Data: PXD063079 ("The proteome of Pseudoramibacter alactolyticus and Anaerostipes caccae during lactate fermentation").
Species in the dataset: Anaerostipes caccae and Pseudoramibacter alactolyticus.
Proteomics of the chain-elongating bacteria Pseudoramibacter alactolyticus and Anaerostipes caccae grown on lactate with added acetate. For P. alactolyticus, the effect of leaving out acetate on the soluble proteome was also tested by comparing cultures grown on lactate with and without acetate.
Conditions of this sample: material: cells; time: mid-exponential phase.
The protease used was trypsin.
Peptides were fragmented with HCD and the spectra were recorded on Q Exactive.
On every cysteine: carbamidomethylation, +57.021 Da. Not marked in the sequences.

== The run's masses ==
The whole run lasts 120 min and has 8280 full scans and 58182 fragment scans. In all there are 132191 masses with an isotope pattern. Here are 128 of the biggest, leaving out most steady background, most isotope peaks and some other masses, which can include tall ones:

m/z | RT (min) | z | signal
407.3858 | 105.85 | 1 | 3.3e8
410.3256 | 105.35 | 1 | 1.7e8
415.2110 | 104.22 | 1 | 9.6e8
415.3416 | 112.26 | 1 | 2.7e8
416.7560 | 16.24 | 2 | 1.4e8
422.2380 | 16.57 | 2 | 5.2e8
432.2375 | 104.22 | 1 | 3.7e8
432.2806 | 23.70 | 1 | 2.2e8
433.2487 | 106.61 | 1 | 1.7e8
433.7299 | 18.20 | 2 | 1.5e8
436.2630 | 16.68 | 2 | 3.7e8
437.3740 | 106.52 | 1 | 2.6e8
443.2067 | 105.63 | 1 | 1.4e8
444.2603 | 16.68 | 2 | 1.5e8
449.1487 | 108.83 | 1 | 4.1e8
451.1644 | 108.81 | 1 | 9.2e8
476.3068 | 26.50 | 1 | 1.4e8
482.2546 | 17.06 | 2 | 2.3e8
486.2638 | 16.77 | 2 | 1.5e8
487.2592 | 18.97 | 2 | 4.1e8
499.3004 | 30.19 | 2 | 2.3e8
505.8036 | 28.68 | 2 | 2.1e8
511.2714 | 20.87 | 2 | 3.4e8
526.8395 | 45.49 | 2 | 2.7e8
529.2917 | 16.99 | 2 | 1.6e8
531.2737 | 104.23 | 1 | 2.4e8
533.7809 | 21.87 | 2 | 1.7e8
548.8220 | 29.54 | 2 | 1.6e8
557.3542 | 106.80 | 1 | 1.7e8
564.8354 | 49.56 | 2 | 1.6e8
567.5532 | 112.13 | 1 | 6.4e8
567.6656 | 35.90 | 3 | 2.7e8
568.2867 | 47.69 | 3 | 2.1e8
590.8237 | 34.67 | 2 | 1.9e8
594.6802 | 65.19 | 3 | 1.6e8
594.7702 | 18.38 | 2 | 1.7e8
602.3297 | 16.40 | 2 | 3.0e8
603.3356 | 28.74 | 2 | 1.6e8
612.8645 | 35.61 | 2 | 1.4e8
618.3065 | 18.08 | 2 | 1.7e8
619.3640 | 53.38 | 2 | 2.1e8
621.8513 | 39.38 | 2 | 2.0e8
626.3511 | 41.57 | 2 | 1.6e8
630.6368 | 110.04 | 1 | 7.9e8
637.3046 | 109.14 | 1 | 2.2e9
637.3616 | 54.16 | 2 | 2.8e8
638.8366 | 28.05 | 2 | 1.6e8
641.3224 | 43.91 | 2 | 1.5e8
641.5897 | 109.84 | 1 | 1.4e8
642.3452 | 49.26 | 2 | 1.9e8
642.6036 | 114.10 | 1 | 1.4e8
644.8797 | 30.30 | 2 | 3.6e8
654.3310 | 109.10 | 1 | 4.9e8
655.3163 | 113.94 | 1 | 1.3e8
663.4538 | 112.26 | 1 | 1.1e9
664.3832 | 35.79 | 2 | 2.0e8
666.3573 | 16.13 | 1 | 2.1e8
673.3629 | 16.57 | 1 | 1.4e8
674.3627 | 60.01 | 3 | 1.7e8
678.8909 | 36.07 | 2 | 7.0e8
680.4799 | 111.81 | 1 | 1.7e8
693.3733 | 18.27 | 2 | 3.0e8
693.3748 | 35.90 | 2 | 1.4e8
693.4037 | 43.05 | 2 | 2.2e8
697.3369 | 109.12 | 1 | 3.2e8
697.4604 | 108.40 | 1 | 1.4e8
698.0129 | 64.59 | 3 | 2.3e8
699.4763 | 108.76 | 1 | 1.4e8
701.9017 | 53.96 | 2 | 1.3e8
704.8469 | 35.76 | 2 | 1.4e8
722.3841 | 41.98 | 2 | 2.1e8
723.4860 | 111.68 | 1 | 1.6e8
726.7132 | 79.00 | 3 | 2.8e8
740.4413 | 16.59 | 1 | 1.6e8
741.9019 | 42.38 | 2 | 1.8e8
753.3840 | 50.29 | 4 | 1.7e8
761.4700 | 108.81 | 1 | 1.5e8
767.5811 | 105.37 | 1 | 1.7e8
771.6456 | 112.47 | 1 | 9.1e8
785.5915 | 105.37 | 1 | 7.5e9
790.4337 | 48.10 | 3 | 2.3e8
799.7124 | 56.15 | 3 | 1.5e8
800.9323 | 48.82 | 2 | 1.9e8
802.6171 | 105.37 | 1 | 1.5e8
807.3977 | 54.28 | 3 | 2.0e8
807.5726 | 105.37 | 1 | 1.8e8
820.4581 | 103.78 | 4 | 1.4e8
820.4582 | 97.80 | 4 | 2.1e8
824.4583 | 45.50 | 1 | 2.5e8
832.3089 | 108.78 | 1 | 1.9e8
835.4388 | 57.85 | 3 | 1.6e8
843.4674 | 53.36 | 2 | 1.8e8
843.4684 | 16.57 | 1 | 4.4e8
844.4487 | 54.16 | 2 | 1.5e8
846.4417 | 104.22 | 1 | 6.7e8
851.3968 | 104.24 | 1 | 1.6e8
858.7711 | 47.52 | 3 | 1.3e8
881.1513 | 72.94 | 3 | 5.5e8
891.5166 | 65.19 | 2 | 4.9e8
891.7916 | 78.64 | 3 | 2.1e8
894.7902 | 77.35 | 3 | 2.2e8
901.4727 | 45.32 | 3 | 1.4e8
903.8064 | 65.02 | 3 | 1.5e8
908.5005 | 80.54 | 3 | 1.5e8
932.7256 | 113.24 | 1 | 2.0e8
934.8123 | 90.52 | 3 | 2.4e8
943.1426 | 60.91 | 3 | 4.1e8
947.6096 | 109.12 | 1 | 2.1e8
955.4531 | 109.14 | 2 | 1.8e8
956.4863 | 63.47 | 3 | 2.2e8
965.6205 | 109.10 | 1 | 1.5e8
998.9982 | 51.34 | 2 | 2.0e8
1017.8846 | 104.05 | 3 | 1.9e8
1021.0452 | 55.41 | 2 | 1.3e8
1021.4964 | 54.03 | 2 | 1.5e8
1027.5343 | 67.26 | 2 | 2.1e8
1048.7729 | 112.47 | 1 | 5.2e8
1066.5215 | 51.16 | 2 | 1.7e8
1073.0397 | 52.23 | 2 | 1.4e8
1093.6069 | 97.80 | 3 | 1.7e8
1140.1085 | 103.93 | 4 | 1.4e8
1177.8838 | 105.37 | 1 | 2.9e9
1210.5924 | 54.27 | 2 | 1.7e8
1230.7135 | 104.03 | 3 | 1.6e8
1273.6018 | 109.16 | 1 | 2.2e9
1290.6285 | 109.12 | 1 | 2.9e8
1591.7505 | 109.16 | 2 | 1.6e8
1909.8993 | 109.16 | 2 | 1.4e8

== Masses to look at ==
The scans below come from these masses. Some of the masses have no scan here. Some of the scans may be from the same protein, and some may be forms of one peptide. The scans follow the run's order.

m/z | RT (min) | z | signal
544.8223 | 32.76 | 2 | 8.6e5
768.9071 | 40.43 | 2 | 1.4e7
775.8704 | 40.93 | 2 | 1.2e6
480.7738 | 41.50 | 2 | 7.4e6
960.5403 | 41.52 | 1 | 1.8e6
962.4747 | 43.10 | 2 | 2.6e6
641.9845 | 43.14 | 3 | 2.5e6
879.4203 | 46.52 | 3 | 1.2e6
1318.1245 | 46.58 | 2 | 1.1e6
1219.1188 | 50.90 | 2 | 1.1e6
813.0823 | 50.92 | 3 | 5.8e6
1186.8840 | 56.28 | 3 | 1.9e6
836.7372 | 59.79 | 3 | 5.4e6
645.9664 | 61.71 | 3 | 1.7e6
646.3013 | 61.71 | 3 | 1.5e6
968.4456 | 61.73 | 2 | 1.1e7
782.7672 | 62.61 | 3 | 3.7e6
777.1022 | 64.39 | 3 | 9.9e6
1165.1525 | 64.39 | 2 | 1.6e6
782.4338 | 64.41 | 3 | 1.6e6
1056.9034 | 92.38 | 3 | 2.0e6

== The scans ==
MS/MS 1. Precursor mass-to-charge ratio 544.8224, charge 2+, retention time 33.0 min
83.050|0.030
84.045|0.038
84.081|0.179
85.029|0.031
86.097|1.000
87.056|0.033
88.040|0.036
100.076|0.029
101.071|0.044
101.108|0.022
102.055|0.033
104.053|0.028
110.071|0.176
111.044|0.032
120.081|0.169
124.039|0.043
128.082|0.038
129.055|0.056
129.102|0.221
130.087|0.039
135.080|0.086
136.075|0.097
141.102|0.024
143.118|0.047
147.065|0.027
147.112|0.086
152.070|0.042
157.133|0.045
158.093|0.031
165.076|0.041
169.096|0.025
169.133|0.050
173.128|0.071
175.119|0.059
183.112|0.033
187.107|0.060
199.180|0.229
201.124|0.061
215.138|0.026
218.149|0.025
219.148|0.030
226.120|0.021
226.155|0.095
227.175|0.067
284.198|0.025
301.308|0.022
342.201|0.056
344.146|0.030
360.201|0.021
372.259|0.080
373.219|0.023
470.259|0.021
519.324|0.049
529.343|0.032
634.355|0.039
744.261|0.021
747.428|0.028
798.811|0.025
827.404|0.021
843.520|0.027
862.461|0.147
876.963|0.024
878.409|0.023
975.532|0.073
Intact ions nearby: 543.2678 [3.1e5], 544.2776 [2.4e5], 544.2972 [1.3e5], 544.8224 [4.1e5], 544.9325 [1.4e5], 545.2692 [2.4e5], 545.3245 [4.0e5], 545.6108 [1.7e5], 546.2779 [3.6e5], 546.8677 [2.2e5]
Assignments: y1 = 147.112, y3 = 372.259, y4 = 519.324, y5 = 634.355, y6 = 747.428, y7 = 862.461, y8 = 975.532, b2 = 227.175, b3 = 342.201, y1-H2O = 129.102, y1-NH3 = 130.087, a2 = 199.180, PK internal = 226.155, DID internal = 344.146, FPK internal = 373.219, imm K-NH3 = 84.081, imm L/I = 86.097, imm D = 88.040, imm K = 101.108, imm F = 120.081
Putative peptide: LLDIDFPKK (confidence 99%)
Source protein: Ribulose bisphosphate carboxylase large chain, catalytic domain protein (HMP0721_2045, E6MJ60)

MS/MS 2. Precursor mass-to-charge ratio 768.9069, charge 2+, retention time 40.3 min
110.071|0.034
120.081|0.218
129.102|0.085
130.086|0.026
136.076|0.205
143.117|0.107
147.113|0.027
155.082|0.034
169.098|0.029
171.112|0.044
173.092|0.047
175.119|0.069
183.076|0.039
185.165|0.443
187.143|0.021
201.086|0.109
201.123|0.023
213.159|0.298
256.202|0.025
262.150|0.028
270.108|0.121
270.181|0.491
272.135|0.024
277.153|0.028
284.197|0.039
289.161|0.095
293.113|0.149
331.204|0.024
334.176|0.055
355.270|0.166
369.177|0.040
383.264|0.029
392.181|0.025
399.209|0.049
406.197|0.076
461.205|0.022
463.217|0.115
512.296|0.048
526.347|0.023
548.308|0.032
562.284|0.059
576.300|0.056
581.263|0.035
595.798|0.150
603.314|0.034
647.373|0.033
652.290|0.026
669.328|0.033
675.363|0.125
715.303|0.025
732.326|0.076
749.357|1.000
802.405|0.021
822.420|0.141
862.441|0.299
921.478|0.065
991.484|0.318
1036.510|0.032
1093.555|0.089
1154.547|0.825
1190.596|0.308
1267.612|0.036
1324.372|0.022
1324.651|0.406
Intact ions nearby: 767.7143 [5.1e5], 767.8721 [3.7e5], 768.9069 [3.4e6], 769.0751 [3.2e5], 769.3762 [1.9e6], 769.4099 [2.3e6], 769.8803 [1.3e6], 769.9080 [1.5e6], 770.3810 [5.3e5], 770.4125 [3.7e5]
Assignments: y1 = 175.119, y2 = 289.161, y4 = 581.263, y6 = 749.357, y7 = 862.441, y8 = 991.484, y9 = 1154.547, y11 = 1324.651, b2 = 213.159, b3 = 270.181, b4 = 383.264, b6 = 675.363, y2-NH3 = 272.135, y6-NH3 = 732.326, a2 = 185.165, a4 = 355.270, a6 = 647.373, IG-CO internal = 143.117, PA internal = 169.098, IG internal = 171.112, IY internal = 277.153, IGI internal = 284.197, YE internal = 293.113, GIY internal = 334.176, IYE internal = 406.197, PAYE internal = 461.205, GIYE internal = 463.217, imm Y = 136.076
Putative peptide: VIGIYEIPAYENR (confidence 99%)
Source protein: Ribulose bisphosphate carboxylase large chain, catalytic domain protein (HMP0721_2045, E6MJ60)

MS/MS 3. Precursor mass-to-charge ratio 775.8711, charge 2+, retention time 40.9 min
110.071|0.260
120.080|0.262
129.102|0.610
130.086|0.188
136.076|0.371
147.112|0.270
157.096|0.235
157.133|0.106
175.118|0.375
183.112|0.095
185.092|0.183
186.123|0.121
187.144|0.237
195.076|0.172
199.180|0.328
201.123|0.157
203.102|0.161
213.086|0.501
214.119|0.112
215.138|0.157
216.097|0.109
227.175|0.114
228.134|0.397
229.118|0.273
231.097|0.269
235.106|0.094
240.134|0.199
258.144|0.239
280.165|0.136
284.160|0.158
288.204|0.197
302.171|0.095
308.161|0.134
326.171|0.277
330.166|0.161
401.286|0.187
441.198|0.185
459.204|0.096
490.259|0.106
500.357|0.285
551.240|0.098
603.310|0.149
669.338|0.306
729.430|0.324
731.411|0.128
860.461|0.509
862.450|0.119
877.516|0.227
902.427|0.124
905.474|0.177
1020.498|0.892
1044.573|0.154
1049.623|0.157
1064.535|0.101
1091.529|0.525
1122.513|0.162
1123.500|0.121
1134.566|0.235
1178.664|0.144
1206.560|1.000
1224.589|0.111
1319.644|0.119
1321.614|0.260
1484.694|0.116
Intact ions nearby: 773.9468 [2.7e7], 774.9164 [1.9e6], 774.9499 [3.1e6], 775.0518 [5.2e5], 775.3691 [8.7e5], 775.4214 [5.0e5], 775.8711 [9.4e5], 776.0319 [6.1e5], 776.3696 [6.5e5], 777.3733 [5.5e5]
Assignments: y1 = 175.118, y2 = 288.204, y3 = 401.286, y4 = 500.357, y6 = 729.430, y7 = 860.461, y8 = 1020.498, y9 = 1091.529, y10 = 1206.560, y11 = 1319.644, b2 = 231.097, b4 = 459.204, b2-H2O = 213.086, b3-H2O = 326.171, b4-H2O = 441.198, a2 = 203.102, TID internal = 330.166
Putative peptide: ETIDACMNDVLLR picked at isotope +1 (confidence 99%)
Source protein: Ribulose bisphosphate carboxylase large chain, catalytic domain protein (HMP0721_2045, E6MJ60)

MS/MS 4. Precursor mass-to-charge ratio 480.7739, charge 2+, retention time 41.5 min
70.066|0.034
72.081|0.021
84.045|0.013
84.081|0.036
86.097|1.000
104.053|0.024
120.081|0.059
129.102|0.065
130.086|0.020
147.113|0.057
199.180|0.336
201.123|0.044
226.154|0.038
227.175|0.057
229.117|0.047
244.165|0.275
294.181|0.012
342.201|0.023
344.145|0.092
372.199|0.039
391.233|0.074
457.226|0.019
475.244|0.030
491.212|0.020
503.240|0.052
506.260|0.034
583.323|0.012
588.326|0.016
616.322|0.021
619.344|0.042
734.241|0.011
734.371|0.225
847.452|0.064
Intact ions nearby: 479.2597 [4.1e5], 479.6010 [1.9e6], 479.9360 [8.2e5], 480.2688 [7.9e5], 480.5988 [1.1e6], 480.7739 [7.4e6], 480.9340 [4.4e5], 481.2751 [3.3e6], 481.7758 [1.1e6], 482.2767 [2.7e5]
Compared with scan 1, this peptide measures about 128.10 Da lighter. Shared peaks include scan 1's b2, b3 and y1. Moved by the same mass: scan 1's y3 to 244.165 (y2 here), y4 to 391.233 (y3 here), y5 to 506.260 (y4 here), y6 to 619.344 (y5 here), y7 to 734.371 (y6 here).
Assignments: y1 = 147.113, y2 = 244.165, y3 = 391.233, y4 = 506.260, y5 = 619.344, y6 = 734.371, y7 = 847.452, b2 = 227.175, b3 = 342.201, y1-H2O = 129.102, y1-NH3 = 130.086, y2-H2O = 226.154, a2 = 199.180, LD-CO internal = 201.123, LD internal = 229.117, DID internal = 344.145, LDID internal = 457.226, DIDF internal = 491.212, imm P = 70.066, imm K-NH3 = 84.081, imm L/I = 86.097, imm F = 120.081
Putative peptide: LLDIDFPK (confidence 99%)
Source protein: Ribulose bisphosphate carboxylase large chain, catalytic domain protein (HMP0721_2045, E6MJ60)

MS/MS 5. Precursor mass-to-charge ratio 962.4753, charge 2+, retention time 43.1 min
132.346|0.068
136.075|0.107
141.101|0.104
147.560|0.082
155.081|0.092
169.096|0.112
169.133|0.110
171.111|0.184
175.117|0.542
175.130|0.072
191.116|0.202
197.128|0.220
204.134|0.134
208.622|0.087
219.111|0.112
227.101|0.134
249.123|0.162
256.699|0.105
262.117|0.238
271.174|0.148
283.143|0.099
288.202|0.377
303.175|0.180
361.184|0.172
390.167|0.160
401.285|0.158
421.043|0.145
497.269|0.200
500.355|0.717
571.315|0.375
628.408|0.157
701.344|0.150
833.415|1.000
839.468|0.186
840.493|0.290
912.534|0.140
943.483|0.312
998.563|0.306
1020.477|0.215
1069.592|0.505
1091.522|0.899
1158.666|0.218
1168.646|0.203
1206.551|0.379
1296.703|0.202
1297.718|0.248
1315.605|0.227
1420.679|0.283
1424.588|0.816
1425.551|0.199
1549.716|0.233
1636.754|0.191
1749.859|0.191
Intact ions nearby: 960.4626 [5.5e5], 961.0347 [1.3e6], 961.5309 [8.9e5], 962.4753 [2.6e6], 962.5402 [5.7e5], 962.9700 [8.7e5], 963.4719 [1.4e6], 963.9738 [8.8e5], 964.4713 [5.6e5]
Assignments: y1 = 175.117, y2 = 288.202, y3 = 401.285, y4 = 500.355, y8 = 1020.477, y9 = 1091.522, y10 = 1206.551, y12 = 1420.679, y13 = 1549.716, b2 = 219.111, b7 = 833.415, b12 = 1424.588, b14 = 1636.754, y2-NH3 = 271.174, b6-NH3 = 701.344, a2 = 191.116
Putative peptide: AFRETIDACMNDVLLR (confidence 99%)
Source protein: Ribulose bisphosphate carboxylase large chain, catalytic domain protein (HMP0721_2045, E6MJ60)

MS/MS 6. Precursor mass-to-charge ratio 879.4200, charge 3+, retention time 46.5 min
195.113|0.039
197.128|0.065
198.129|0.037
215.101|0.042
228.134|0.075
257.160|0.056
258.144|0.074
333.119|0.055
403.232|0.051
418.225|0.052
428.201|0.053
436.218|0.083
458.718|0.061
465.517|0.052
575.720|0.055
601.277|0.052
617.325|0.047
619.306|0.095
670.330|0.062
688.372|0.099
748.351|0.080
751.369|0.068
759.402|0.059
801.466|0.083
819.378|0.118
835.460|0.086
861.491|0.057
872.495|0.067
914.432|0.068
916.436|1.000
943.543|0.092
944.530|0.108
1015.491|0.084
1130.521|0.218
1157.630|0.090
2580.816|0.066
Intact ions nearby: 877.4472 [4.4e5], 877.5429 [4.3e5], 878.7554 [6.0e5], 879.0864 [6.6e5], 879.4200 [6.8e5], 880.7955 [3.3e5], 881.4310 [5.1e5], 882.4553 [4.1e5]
Assignments: y3 = 403.232, y5 = 619.306, y6 = 748.351, y7 = 819.378, y8 = 916.436, y8 2+ = 458.718, y9 = 1015.491, y10 = 1130.521, b3 = 333.119, y2-NH3 = 257.160, b4-H2O = 428.201, VP internal = 197.128, VD internal = 215.101, SIG internal = 258.144
Putative peptide: MNSIGIEQTTGSWVDVPAETDEVR picked at isotope +2 (confidence 90%)
Source protein: Ribulose bisphosphate carboxylase large chain, catalytic domain protein (HMP0721_2045, E6MJ60)

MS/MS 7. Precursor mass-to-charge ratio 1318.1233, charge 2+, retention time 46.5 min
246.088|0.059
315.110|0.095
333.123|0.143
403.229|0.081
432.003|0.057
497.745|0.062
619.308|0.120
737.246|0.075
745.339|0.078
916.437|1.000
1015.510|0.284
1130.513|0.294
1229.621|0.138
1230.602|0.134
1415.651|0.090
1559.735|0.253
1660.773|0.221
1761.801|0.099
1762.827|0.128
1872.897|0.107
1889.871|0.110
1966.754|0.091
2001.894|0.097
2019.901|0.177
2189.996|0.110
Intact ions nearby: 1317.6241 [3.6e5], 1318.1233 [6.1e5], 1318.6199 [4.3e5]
Assignments: y3 = 403.229, y5 = 619.308, y8 = 916.437, y9 = 1015.510, y10 = 1130.513, y11 = 1229.621, y14 = 1559.735, y15 = 1660.773, y16 = 1761.801, y17 = 1889.871, b2 = 246.088, b3 = 333.123, y17-NH3 = 1872.897, y18-NH3 = 2001.894, b3-H2O = 315.110
Putative peptide: MNSIGIEQTTGSWVDVPAETDEVR picked at isotope +1 (confidence 98%)
Source protein: Ribulose bisphosphate carboxylase large chain, catalytic domain protein (HMP0721_2045, E6MJ60)

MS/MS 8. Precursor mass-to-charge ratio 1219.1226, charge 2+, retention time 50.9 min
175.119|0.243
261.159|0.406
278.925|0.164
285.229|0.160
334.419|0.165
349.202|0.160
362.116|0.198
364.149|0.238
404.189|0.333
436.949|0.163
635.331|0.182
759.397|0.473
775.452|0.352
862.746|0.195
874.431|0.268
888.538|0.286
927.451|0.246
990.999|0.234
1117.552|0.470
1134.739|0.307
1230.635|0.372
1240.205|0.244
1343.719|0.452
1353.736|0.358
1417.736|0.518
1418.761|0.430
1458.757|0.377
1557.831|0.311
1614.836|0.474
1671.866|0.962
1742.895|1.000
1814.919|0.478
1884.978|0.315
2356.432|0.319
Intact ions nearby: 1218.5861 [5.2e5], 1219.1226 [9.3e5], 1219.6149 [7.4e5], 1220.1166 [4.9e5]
Assignments: y1 = 175.119, y4 = 404.189, y7 = 759.397, y8 = 874.431, y10 = 1117.552, y11 = 1230.635, y12 = 1343.719, y13 = 1458.757, y14 = 1557.831, y15 = 1614.836, y16 = 1671.866, y17 = 1742.895, y19 = 1884.978, b2 = 261.159, YEA internal = 364.149
Putative peptide: LFYEAAAGGVDIIKDDELIGGDR (confidence 99%)
Source protein: Ribulose bisphosphate carboxylase large chain, catalytic domain protein (HMP0721_2045, E6MJ60)

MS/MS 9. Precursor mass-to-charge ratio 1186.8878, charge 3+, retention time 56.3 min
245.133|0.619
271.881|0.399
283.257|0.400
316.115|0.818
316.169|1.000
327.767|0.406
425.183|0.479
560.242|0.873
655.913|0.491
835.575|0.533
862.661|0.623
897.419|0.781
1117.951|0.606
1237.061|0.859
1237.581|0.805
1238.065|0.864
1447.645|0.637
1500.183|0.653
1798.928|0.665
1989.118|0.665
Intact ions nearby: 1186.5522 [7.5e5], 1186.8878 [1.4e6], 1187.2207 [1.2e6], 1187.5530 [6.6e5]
Assignments: y8 = 897.419, y14 = 1447.645, y23 2+ = 1237.061, b2 = 245.133, b3 = 316.169, b5 = 560.242, AED internal = 316.115
Putative peptide: MLAEDPDITVPILGHSCFNGAFTSSPYQGMSSK picked at isotope +1 (confidence 50%) / MLAEDPDITVPILGHSCFN[Deamidated]GAFTSSPYQGMSSK (confidence 10%)
The 1 Da shift has two readings: isotope or deamidation.
Source protein: Ribulose bisphosphate carboxylase large chain, catalytic domain protein (HMP0721_2045, E6MJ60), if the peptide is right

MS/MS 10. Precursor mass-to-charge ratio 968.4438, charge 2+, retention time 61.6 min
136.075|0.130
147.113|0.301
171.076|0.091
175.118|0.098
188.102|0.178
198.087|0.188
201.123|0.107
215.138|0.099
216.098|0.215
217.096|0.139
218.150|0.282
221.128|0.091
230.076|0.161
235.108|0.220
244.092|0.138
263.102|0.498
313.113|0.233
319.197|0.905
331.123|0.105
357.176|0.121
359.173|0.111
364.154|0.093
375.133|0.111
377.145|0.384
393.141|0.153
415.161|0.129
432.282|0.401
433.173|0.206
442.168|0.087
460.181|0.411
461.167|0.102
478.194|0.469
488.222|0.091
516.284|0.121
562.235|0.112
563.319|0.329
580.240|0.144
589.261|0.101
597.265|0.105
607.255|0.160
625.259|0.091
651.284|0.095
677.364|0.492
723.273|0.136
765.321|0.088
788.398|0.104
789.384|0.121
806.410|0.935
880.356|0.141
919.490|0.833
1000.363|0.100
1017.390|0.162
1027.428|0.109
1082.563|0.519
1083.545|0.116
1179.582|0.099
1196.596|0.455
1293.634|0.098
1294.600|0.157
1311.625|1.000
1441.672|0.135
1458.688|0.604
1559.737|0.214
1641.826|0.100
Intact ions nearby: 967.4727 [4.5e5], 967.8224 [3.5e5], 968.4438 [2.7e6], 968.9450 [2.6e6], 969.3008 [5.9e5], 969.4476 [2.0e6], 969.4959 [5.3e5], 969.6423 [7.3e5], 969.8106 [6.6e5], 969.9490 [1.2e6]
Assignments: y1 = 147.113, y2 = 218.150, y3 = 319.197, y4 = 432.282, y5 = 563.319, y6 = 677.364, y7 = 806.410, y8 = 919.490, y9 = 1082.563, y10 = 1196.596, y11 = 1311.625, y12 = 1458.688, y13 = 1559.737, b2 = 263.102, b3 = 377.145, b4 = 478.194, b5 = 625.259, b8 = 1017.390, y2-NH3 = 201.123, y7-H2O = 788.398, y7-NH3 = 789.384, y10-NH3 = 1179.582, y11-NH3 = 1294.600, y12-NH3 = 1441.672, b4-H2O = 460.181, b4-NH3 = 461.167, b5-H2O = 607.255, b8-NH3 = 1000.363, a2 = 235.108, a5 = 597.265, NT-CO internal = 188.102, NT-H2O internal = 198.087, IT internal = 215.138, NT internal = 216.098, DN internal = 230.076, EN internal = 244.092, DNT-H2O internal = 313.113, DNT internal = 331.123, IEN internal = 357.176, NMI internal = 359.173, ENM internal = 375.133, DNY internal = 393.141, imm Y = 136.075
Putative peptide: FDNTFDNYIENMITAK (confidence 99%)
Source protein: Ribulose bisphosphate carboxylase large chain, catalytic domain protein (HMP0721_2045, E6MJ60)

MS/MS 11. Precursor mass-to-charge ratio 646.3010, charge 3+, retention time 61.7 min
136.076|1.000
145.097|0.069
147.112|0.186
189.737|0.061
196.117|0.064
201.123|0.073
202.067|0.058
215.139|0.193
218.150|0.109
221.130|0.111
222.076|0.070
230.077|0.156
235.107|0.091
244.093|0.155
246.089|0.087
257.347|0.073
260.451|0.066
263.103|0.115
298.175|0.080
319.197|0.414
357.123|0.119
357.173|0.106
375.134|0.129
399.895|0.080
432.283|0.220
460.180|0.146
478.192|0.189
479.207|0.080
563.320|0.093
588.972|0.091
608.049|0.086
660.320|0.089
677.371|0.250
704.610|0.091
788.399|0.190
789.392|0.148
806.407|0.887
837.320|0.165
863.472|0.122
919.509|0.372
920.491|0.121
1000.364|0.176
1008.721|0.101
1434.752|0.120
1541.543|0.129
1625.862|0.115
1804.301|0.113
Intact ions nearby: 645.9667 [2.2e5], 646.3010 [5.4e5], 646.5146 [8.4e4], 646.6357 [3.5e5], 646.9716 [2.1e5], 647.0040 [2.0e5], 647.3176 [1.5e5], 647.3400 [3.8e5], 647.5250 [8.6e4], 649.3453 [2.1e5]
Assignments: y1 = 147.112, y2 = 218.150, y3 = 319.197, y4 = 432.283, y5 = 563.320, y6 = 677.371, y7 = 806.407, b2 = 263.103, b4 = 478.192, y2-NH3 = 201.123, y7-H2O = 788.399, y7-NH3 = 789.392, b4-H2O = 460.180, b8-NH3 = 1000.364, a2 = 235.107, IT internal = 215.139, DN internal = 230.077, EN internal = 244.093, NM internal = 246.089, ENM-H2O internal = 357.123, ENM internal = 375.134, imm Y = 136.076
Putative peptide: FDNTFDNYIENMITAK picked at isotope +1 (confidence 98%)
Source protein: Ribulose bisphosphate carboxylase large chain, catalytic domain protein (HMP0721_2045, E6MJ60)

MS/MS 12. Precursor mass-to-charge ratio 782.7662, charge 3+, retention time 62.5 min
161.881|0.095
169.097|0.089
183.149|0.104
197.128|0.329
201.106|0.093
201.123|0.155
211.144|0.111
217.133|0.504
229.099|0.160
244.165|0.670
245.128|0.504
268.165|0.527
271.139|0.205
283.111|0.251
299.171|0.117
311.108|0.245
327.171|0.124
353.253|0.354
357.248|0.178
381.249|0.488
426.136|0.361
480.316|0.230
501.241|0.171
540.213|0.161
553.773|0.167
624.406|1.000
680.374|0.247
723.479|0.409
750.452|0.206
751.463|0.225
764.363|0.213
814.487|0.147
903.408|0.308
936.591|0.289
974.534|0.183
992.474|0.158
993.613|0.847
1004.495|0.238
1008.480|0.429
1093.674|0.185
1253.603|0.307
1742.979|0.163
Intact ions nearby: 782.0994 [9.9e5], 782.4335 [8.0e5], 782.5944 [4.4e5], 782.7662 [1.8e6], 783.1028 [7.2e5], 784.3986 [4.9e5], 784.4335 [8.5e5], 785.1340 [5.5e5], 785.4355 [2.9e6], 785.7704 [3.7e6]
Assignments: y2 = 244.165, y3 = 357.248, y6 = 624.406, y7 = 723.479, y10 = 936.591, y11 = 993.613, b2 = 311.108, b3 = 426.136, b6 = 764.363, b8 = 1008.480, a2 = 283.111, LP-CO internal = 183.149, VP internal = 197.128, PM-CO internal = 201.106, LP internal = 211.144, PF-CO internal = 217.133, PM internal = 229.099, PF internal = 245.128, PGL internal = 268.165, VGGG internal = 271.139, PGLI internal = 381.249
Putative peptide: M[Oxidation]YDLKPMLPFVGGGVVPGLIPK picked at isotope +2 (confidence 90%)
Source protein: Ribulose bisphosphate carboxylase large chain, catalytic domain protein (HMP0721_2045, E6MJ60)

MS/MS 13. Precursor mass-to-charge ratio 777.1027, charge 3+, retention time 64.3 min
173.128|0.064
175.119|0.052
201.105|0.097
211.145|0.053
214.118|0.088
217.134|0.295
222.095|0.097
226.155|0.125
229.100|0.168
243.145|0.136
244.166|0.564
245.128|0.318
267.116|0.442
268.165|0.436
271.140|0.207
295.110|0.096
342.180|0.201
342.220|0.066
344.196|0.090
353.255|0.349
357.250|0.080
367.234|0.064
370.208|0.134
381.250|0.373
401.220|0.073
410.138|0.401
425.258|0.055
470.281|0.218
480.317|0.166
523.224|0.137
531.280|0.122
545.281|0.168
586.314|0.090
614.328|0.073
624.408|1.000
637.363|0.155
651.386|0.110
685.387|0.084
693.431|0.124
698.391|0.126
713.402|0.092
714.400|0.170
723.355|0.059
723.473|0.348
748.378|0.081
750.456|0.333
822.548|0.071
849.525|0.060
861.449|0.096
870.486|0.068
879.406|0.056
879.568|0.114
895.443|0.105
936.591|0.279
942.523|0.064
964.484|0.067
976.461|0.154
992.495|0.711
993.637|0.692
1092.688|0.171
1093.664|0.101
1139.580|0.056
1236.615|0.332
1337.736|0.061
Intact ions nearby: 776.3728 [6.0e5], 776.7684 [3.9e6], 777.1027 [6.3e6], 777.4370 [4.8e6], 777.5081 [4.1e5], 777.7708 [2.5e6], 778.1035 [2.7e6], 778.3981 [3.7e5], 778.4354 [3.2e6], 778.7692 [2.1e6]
Assignments: y2 = 244.166, y3 = 357.250, y6 = 624.408, y7 = 723.473, y8 = 822.548, y9 = 879.568, y10 = 936.591, y12 = 1092.688, b2 = 295.110, b3 = 410.138, b4 = 523.224, b6 = 748.378, b7 = 879.406, b8 = 992.495, b9 2+ = 545.281, b10 = 1236.615, y2-H2O = 226.155, a2 = 267.116, PM-CO internal = 201.105, LP internal = 211.145, VGG internal = 214.118, PF-CO internal = 217.134, PM internal = 229.100, PF internal = 245.128, PGL internal = 268.165, VGGG internal = 271.140, PFV internal = 344.196, VPGL internal = 367.234, PGLI internal = 381.250, PFVG internal = 401.220, LKPM internal = 470.281
Putative peptide: MYDLKPMLPFVGGGVVPGLIPK picked at isotope +1 (confidence 99%)
Source protein: Ribulose bisphosphate carboxylase large chain, catalytic domain protein (HMP0721_2045, E6MJ60)

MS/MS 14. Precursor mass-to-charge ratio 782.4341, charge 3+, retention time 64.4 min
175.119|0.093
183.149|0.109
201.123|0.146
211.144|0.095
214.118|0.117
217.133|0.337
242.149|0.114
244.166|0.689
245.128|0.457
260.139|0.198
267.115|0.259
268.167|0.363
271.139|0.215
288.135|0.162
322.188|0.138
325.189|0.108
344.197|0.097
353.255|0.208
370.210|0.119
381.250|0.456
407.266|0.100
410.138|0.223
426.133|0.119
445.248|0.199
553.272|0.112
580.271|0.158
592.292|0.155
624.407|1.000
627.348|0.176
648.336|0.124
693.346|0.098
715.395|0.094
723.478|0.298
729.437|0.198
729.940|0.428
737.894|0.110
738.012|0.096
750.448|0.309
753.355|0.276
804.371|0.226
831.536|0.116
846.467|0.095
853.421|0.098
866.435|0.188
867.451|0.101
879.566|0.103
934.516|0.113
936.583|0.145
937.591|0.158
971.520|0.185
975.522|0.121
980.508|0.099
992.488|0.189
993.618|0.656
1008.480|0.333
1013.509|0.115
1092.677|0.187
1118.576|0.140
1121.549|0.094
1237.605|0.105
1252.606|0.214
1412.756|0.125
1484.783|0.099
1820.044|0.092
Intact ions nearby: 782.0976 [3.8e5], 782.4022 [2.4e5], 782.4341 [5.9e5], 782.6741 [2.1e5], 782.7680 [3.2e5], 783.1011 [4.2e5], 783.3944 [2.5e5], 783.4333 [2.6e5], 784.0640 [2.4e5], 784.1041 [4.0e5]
Assignments: y2 = 244.166, y6 = 624.407, y7 = 723.478, y9 = 879.566, y10 = 936.583, y11 = 993.618, y12 = 1092.677, b3 = 410.138, b8 = 1008.480, b9 2+ = 553.272, b10 = 1252.606, b14-NH3 2+ = 753.355, a2 = 267.115, VGG internal = 214.118, PGL internal = 268.167, VGGG internal = 271.139, PFV internal = 344.197, PGLI internal = 381.250, y10 isotope = 937.591
Putative peptide: MYDLKPM[Oxidation]LPFVGGGVVPGLIPK picked at isotope +1 (confidence 65%) / M[Oxidation]YDLKPMLPFVGGGVVPGLIPK picked at isotope +1 (confidence 15%) / MYDLKPMLP[Oxidation]FVGGGVVPGLIPK picked at isotope +1 (confidence 5%)
The fragments leave the site open.
Source protein: Ribulose bisphosphate carboxylase large chain, catalytic domain protein (HMP0721_2045, E6MJ60)

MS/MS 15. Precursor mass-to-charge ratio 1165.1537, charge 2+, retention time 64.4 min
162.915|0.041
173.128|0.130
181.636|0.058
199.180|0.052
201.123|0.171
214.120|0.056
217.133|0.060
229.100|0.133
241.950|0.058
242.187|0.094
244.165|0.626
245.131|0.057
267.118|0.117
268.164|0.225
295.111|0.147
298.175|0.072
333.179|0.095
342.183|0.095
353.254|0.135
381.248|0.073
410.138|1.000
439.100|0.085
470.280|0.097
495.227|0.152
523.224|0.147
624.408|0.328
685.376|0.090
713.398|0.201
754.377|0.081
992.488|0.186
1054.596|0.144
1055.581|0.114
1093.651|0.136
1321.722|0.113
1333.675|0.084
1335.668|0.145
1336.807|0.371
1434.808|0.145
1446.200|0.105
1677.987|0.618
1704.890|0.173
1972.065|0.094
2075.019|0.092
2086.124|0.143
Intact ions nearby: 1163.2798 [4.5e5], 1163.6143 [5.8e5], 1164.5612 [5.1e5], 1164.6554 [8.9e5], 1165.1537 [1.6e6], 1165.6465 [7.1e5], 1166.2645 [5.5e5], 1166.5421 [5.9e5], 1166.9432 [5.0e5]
Assignments: y2 = 244.165, y6 = 624.408, y14 = 1336.807, y17 = 1677.987, b2 = 295.111, b3 = 410.138, b4 = 523.224, b8 = 992.488, b11 = 1335.668, b16 = 1704.890, b19 = 1972.065, a2 = 267.118, a4 = 495.227, VGG internal = 214.120, PM internal = 229.100, LK internal = 242.187, ML internal = 245.131, PGL internal = 268.164, PML internal = 342.183, PGLI internal = 381.248, LKPM internal = 470.280, PMLPFV internal = 685.376
Putative peptide: MYDLKPMLPFVGGGVVPGLIPK picked at isotope +1 (confidence 90%)
Source protein: Ribulose bisphosphate carboxylase large chain, catalytic domain protein (HMP0721_2045, E6MJ60)

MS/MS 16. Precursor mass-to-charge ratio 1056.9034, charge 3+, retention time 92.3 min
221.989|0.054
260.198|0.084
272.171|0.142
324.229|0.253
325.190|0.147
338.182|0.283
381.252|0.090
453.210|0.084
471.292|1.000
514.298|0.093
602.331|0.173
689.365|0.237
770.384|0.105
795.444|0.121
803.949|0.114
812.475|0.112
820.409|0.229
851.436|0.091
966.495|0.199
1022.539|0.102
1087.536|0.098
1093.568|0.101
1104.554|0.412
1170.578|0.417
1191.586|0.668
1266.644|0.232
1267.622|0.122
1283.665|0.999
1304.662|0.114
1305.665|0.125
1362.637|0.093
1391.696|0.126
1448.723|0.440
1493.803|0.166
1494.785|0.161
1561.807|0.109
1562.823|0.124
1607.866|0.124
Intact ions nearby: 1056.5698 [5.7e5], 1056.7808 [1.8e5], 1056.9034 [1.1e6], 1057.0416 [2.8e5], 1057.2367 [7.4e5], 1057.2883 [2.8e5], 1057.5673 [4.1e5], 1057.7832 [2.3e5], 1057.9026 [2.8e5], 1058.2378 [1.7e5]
Assignments: y2 = 260.198, y4 = 471.292, y5 = 602.331, y6 = 689.365, y7 = 820.409, y10 = 1104.554, y11 = 1191.586, y12 = 1304.662, y13 = 1391.696, y14 = 1448.723, y15 = 1561.807, b5 = 514.298, b8 = 812.475, b11 = 1170.578, b12 = 1283.665, b14 = 1493.803, y10-NH3 = 1087.536, b8-NH3 = 795.444, b12-NH3 = 1266.644, IPL internal = 324.229, NIP internal = 325.190, y12 isotope = 1305.665, y15 isotope = 1562.823
Putative peptide: IGFPVANIEDNIPLLIGSISGNIMSMPNLK picked at isotope +1 (confidence 99%)
Source protein: Ribulose bisphosphate carboxylase large chain, catalytic domain protein (HMP0721_2045, E6MJ60)

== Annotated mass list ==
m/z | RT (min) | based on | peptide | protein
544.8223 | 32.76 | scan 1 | LLDIDFPKK | Ribulose bisphosphate carboxylase large chain, catalytic domain protein (E6MJ60)
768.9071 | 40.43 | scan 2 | VIGIYEIPAYENR | Ribulose bisphosphate carboxylase large chain, catalytic domain protein (E6MJ60)
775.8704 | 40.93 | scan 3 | ETIDACMNDVLLR picked at isotope +1 | Ribulose bisphosphate carboxylase large chain, catalytic domain protein (E6MJ60)
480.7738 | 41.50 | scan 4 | LLDIDFPK | Ribulose bisphosphate carboxylase large chain, catalytic domain protein (E6MJ60)
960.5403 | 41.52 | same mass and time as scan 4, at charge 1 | LLDIDFPK | Ribulose bisphosphate carboxylase large chain, catalytic domain protein (E6MJ60)
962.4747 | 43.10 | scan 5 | AFRETIDACMNDVLLR | Ribulose bisphosphate carboxylase large chain, catalytic domain protein (E6MJ60)
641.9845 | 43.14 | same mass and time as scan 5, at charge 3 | AFRETIDACMNDVLLR | Ribulose bisphosphate carboxylase large chain, catalytic domain protein (E6MJ60)
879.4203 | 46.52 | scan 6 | MNSIGIEQTTGSWVDVPAETDEVR picked at isotope +2 | Ribulose bisphosphate carboxylase large chain, catalytic domain protein (E6MJ60)
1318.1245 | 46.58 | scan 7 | MNSIGIEQTTGSWVDVPAETDEVR picked at isotope +1 | Ribulose bisphosphate carboxylase large chain, catalytic domain protein (E6MJ60)
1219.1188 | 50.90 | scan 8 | LFYEAAAGGVDIIKDDELIGGDR | Ribulose bisphosphate carboxylase large chain, catalytic domain protein (E6MJ60)
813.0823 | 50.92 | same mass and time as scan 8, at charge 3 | LFYEAAAGGVDIIKDDELIGGDR | Ribulose bisphosphate carboxylase large chain, catalytic domain protein (E6MJ60)
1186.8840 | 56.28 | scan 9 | MLAEDPDITVPILGHSCFNGAFTSSPYQGMSSK picked at isotope +1 (only a guess) | Ribulose bisphosphate carboxylase large chain, catalytic domain protein (E6MJ60), if the peptide is right
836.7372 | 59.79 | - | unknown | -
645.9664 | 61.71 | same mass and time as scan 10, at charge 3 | FDNTFDNYIENMITAK | Ribulose bisphosphate carboxylase large chain, catalytic domain protein (E6MJ60)
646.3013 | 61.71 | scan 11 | FDNTFDNYIENMITAK picked at isotope +1 | Ribulose bisphosphate carboxylase large chain, catalytic domain protein (E6MJ60)
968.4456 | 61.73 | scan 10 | FDNTFDNYIENMITAK | Ribulose bisphosphate carboxylase large chain, catalytic domain protein (E6MJ60)
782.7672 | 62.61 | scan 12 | M[Oxidation]YDLKPMLPFVGGGVVPGLIPK picked at isotope +2 | Ribulose bisphosphate carboxylase large chain, catalytic domain protein (E6MJ60)
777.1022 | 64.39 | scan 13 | MYDLKPMLPFVGGGVVPGLIPK picked at isotope +1 | Ribulose bisphosphate carboxylase large chain, catalytic domain protein (E6MJ60)
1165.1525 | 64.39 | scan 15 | MYDLKPMLPFVGGGVVPGLIPK picked at isotope +1 | Ribulose bisphosphate carboxylase large chain, catalytic domain protein (E6MJ60)
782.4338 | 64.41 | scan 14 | MYDLKPM[Oxidation]LPFVGGGVVPGLIPK picked at isotope +1 (site uncertain) | Ribulose bisphosphate carboxylase large chain, catalytic domain protein (E6MJ60)
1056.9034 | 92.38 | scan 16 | IGFPVANIEDNIPLLIGSISGNIMSMPNLK picked at isotope +1 | Ribulose bisphosphate carboxylase large chain, catalytic domain protein (E6MJ60)

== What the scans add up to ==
- Scans 1, 2, 3, 4, 5, 6, 7, 8, 10, 11, 12, 13, 14, 15 and 16: 10 peptides of Ribulose bisphosphate carboxylase large chain, catalytic domain protein (HMP0721_2045, E6MJ60). These scans cover residues 43-66, 73-85, 104-142, 187-209, 333-348, 351-372 and 402-417 of its 448 residues. Scan 9 may belong here too.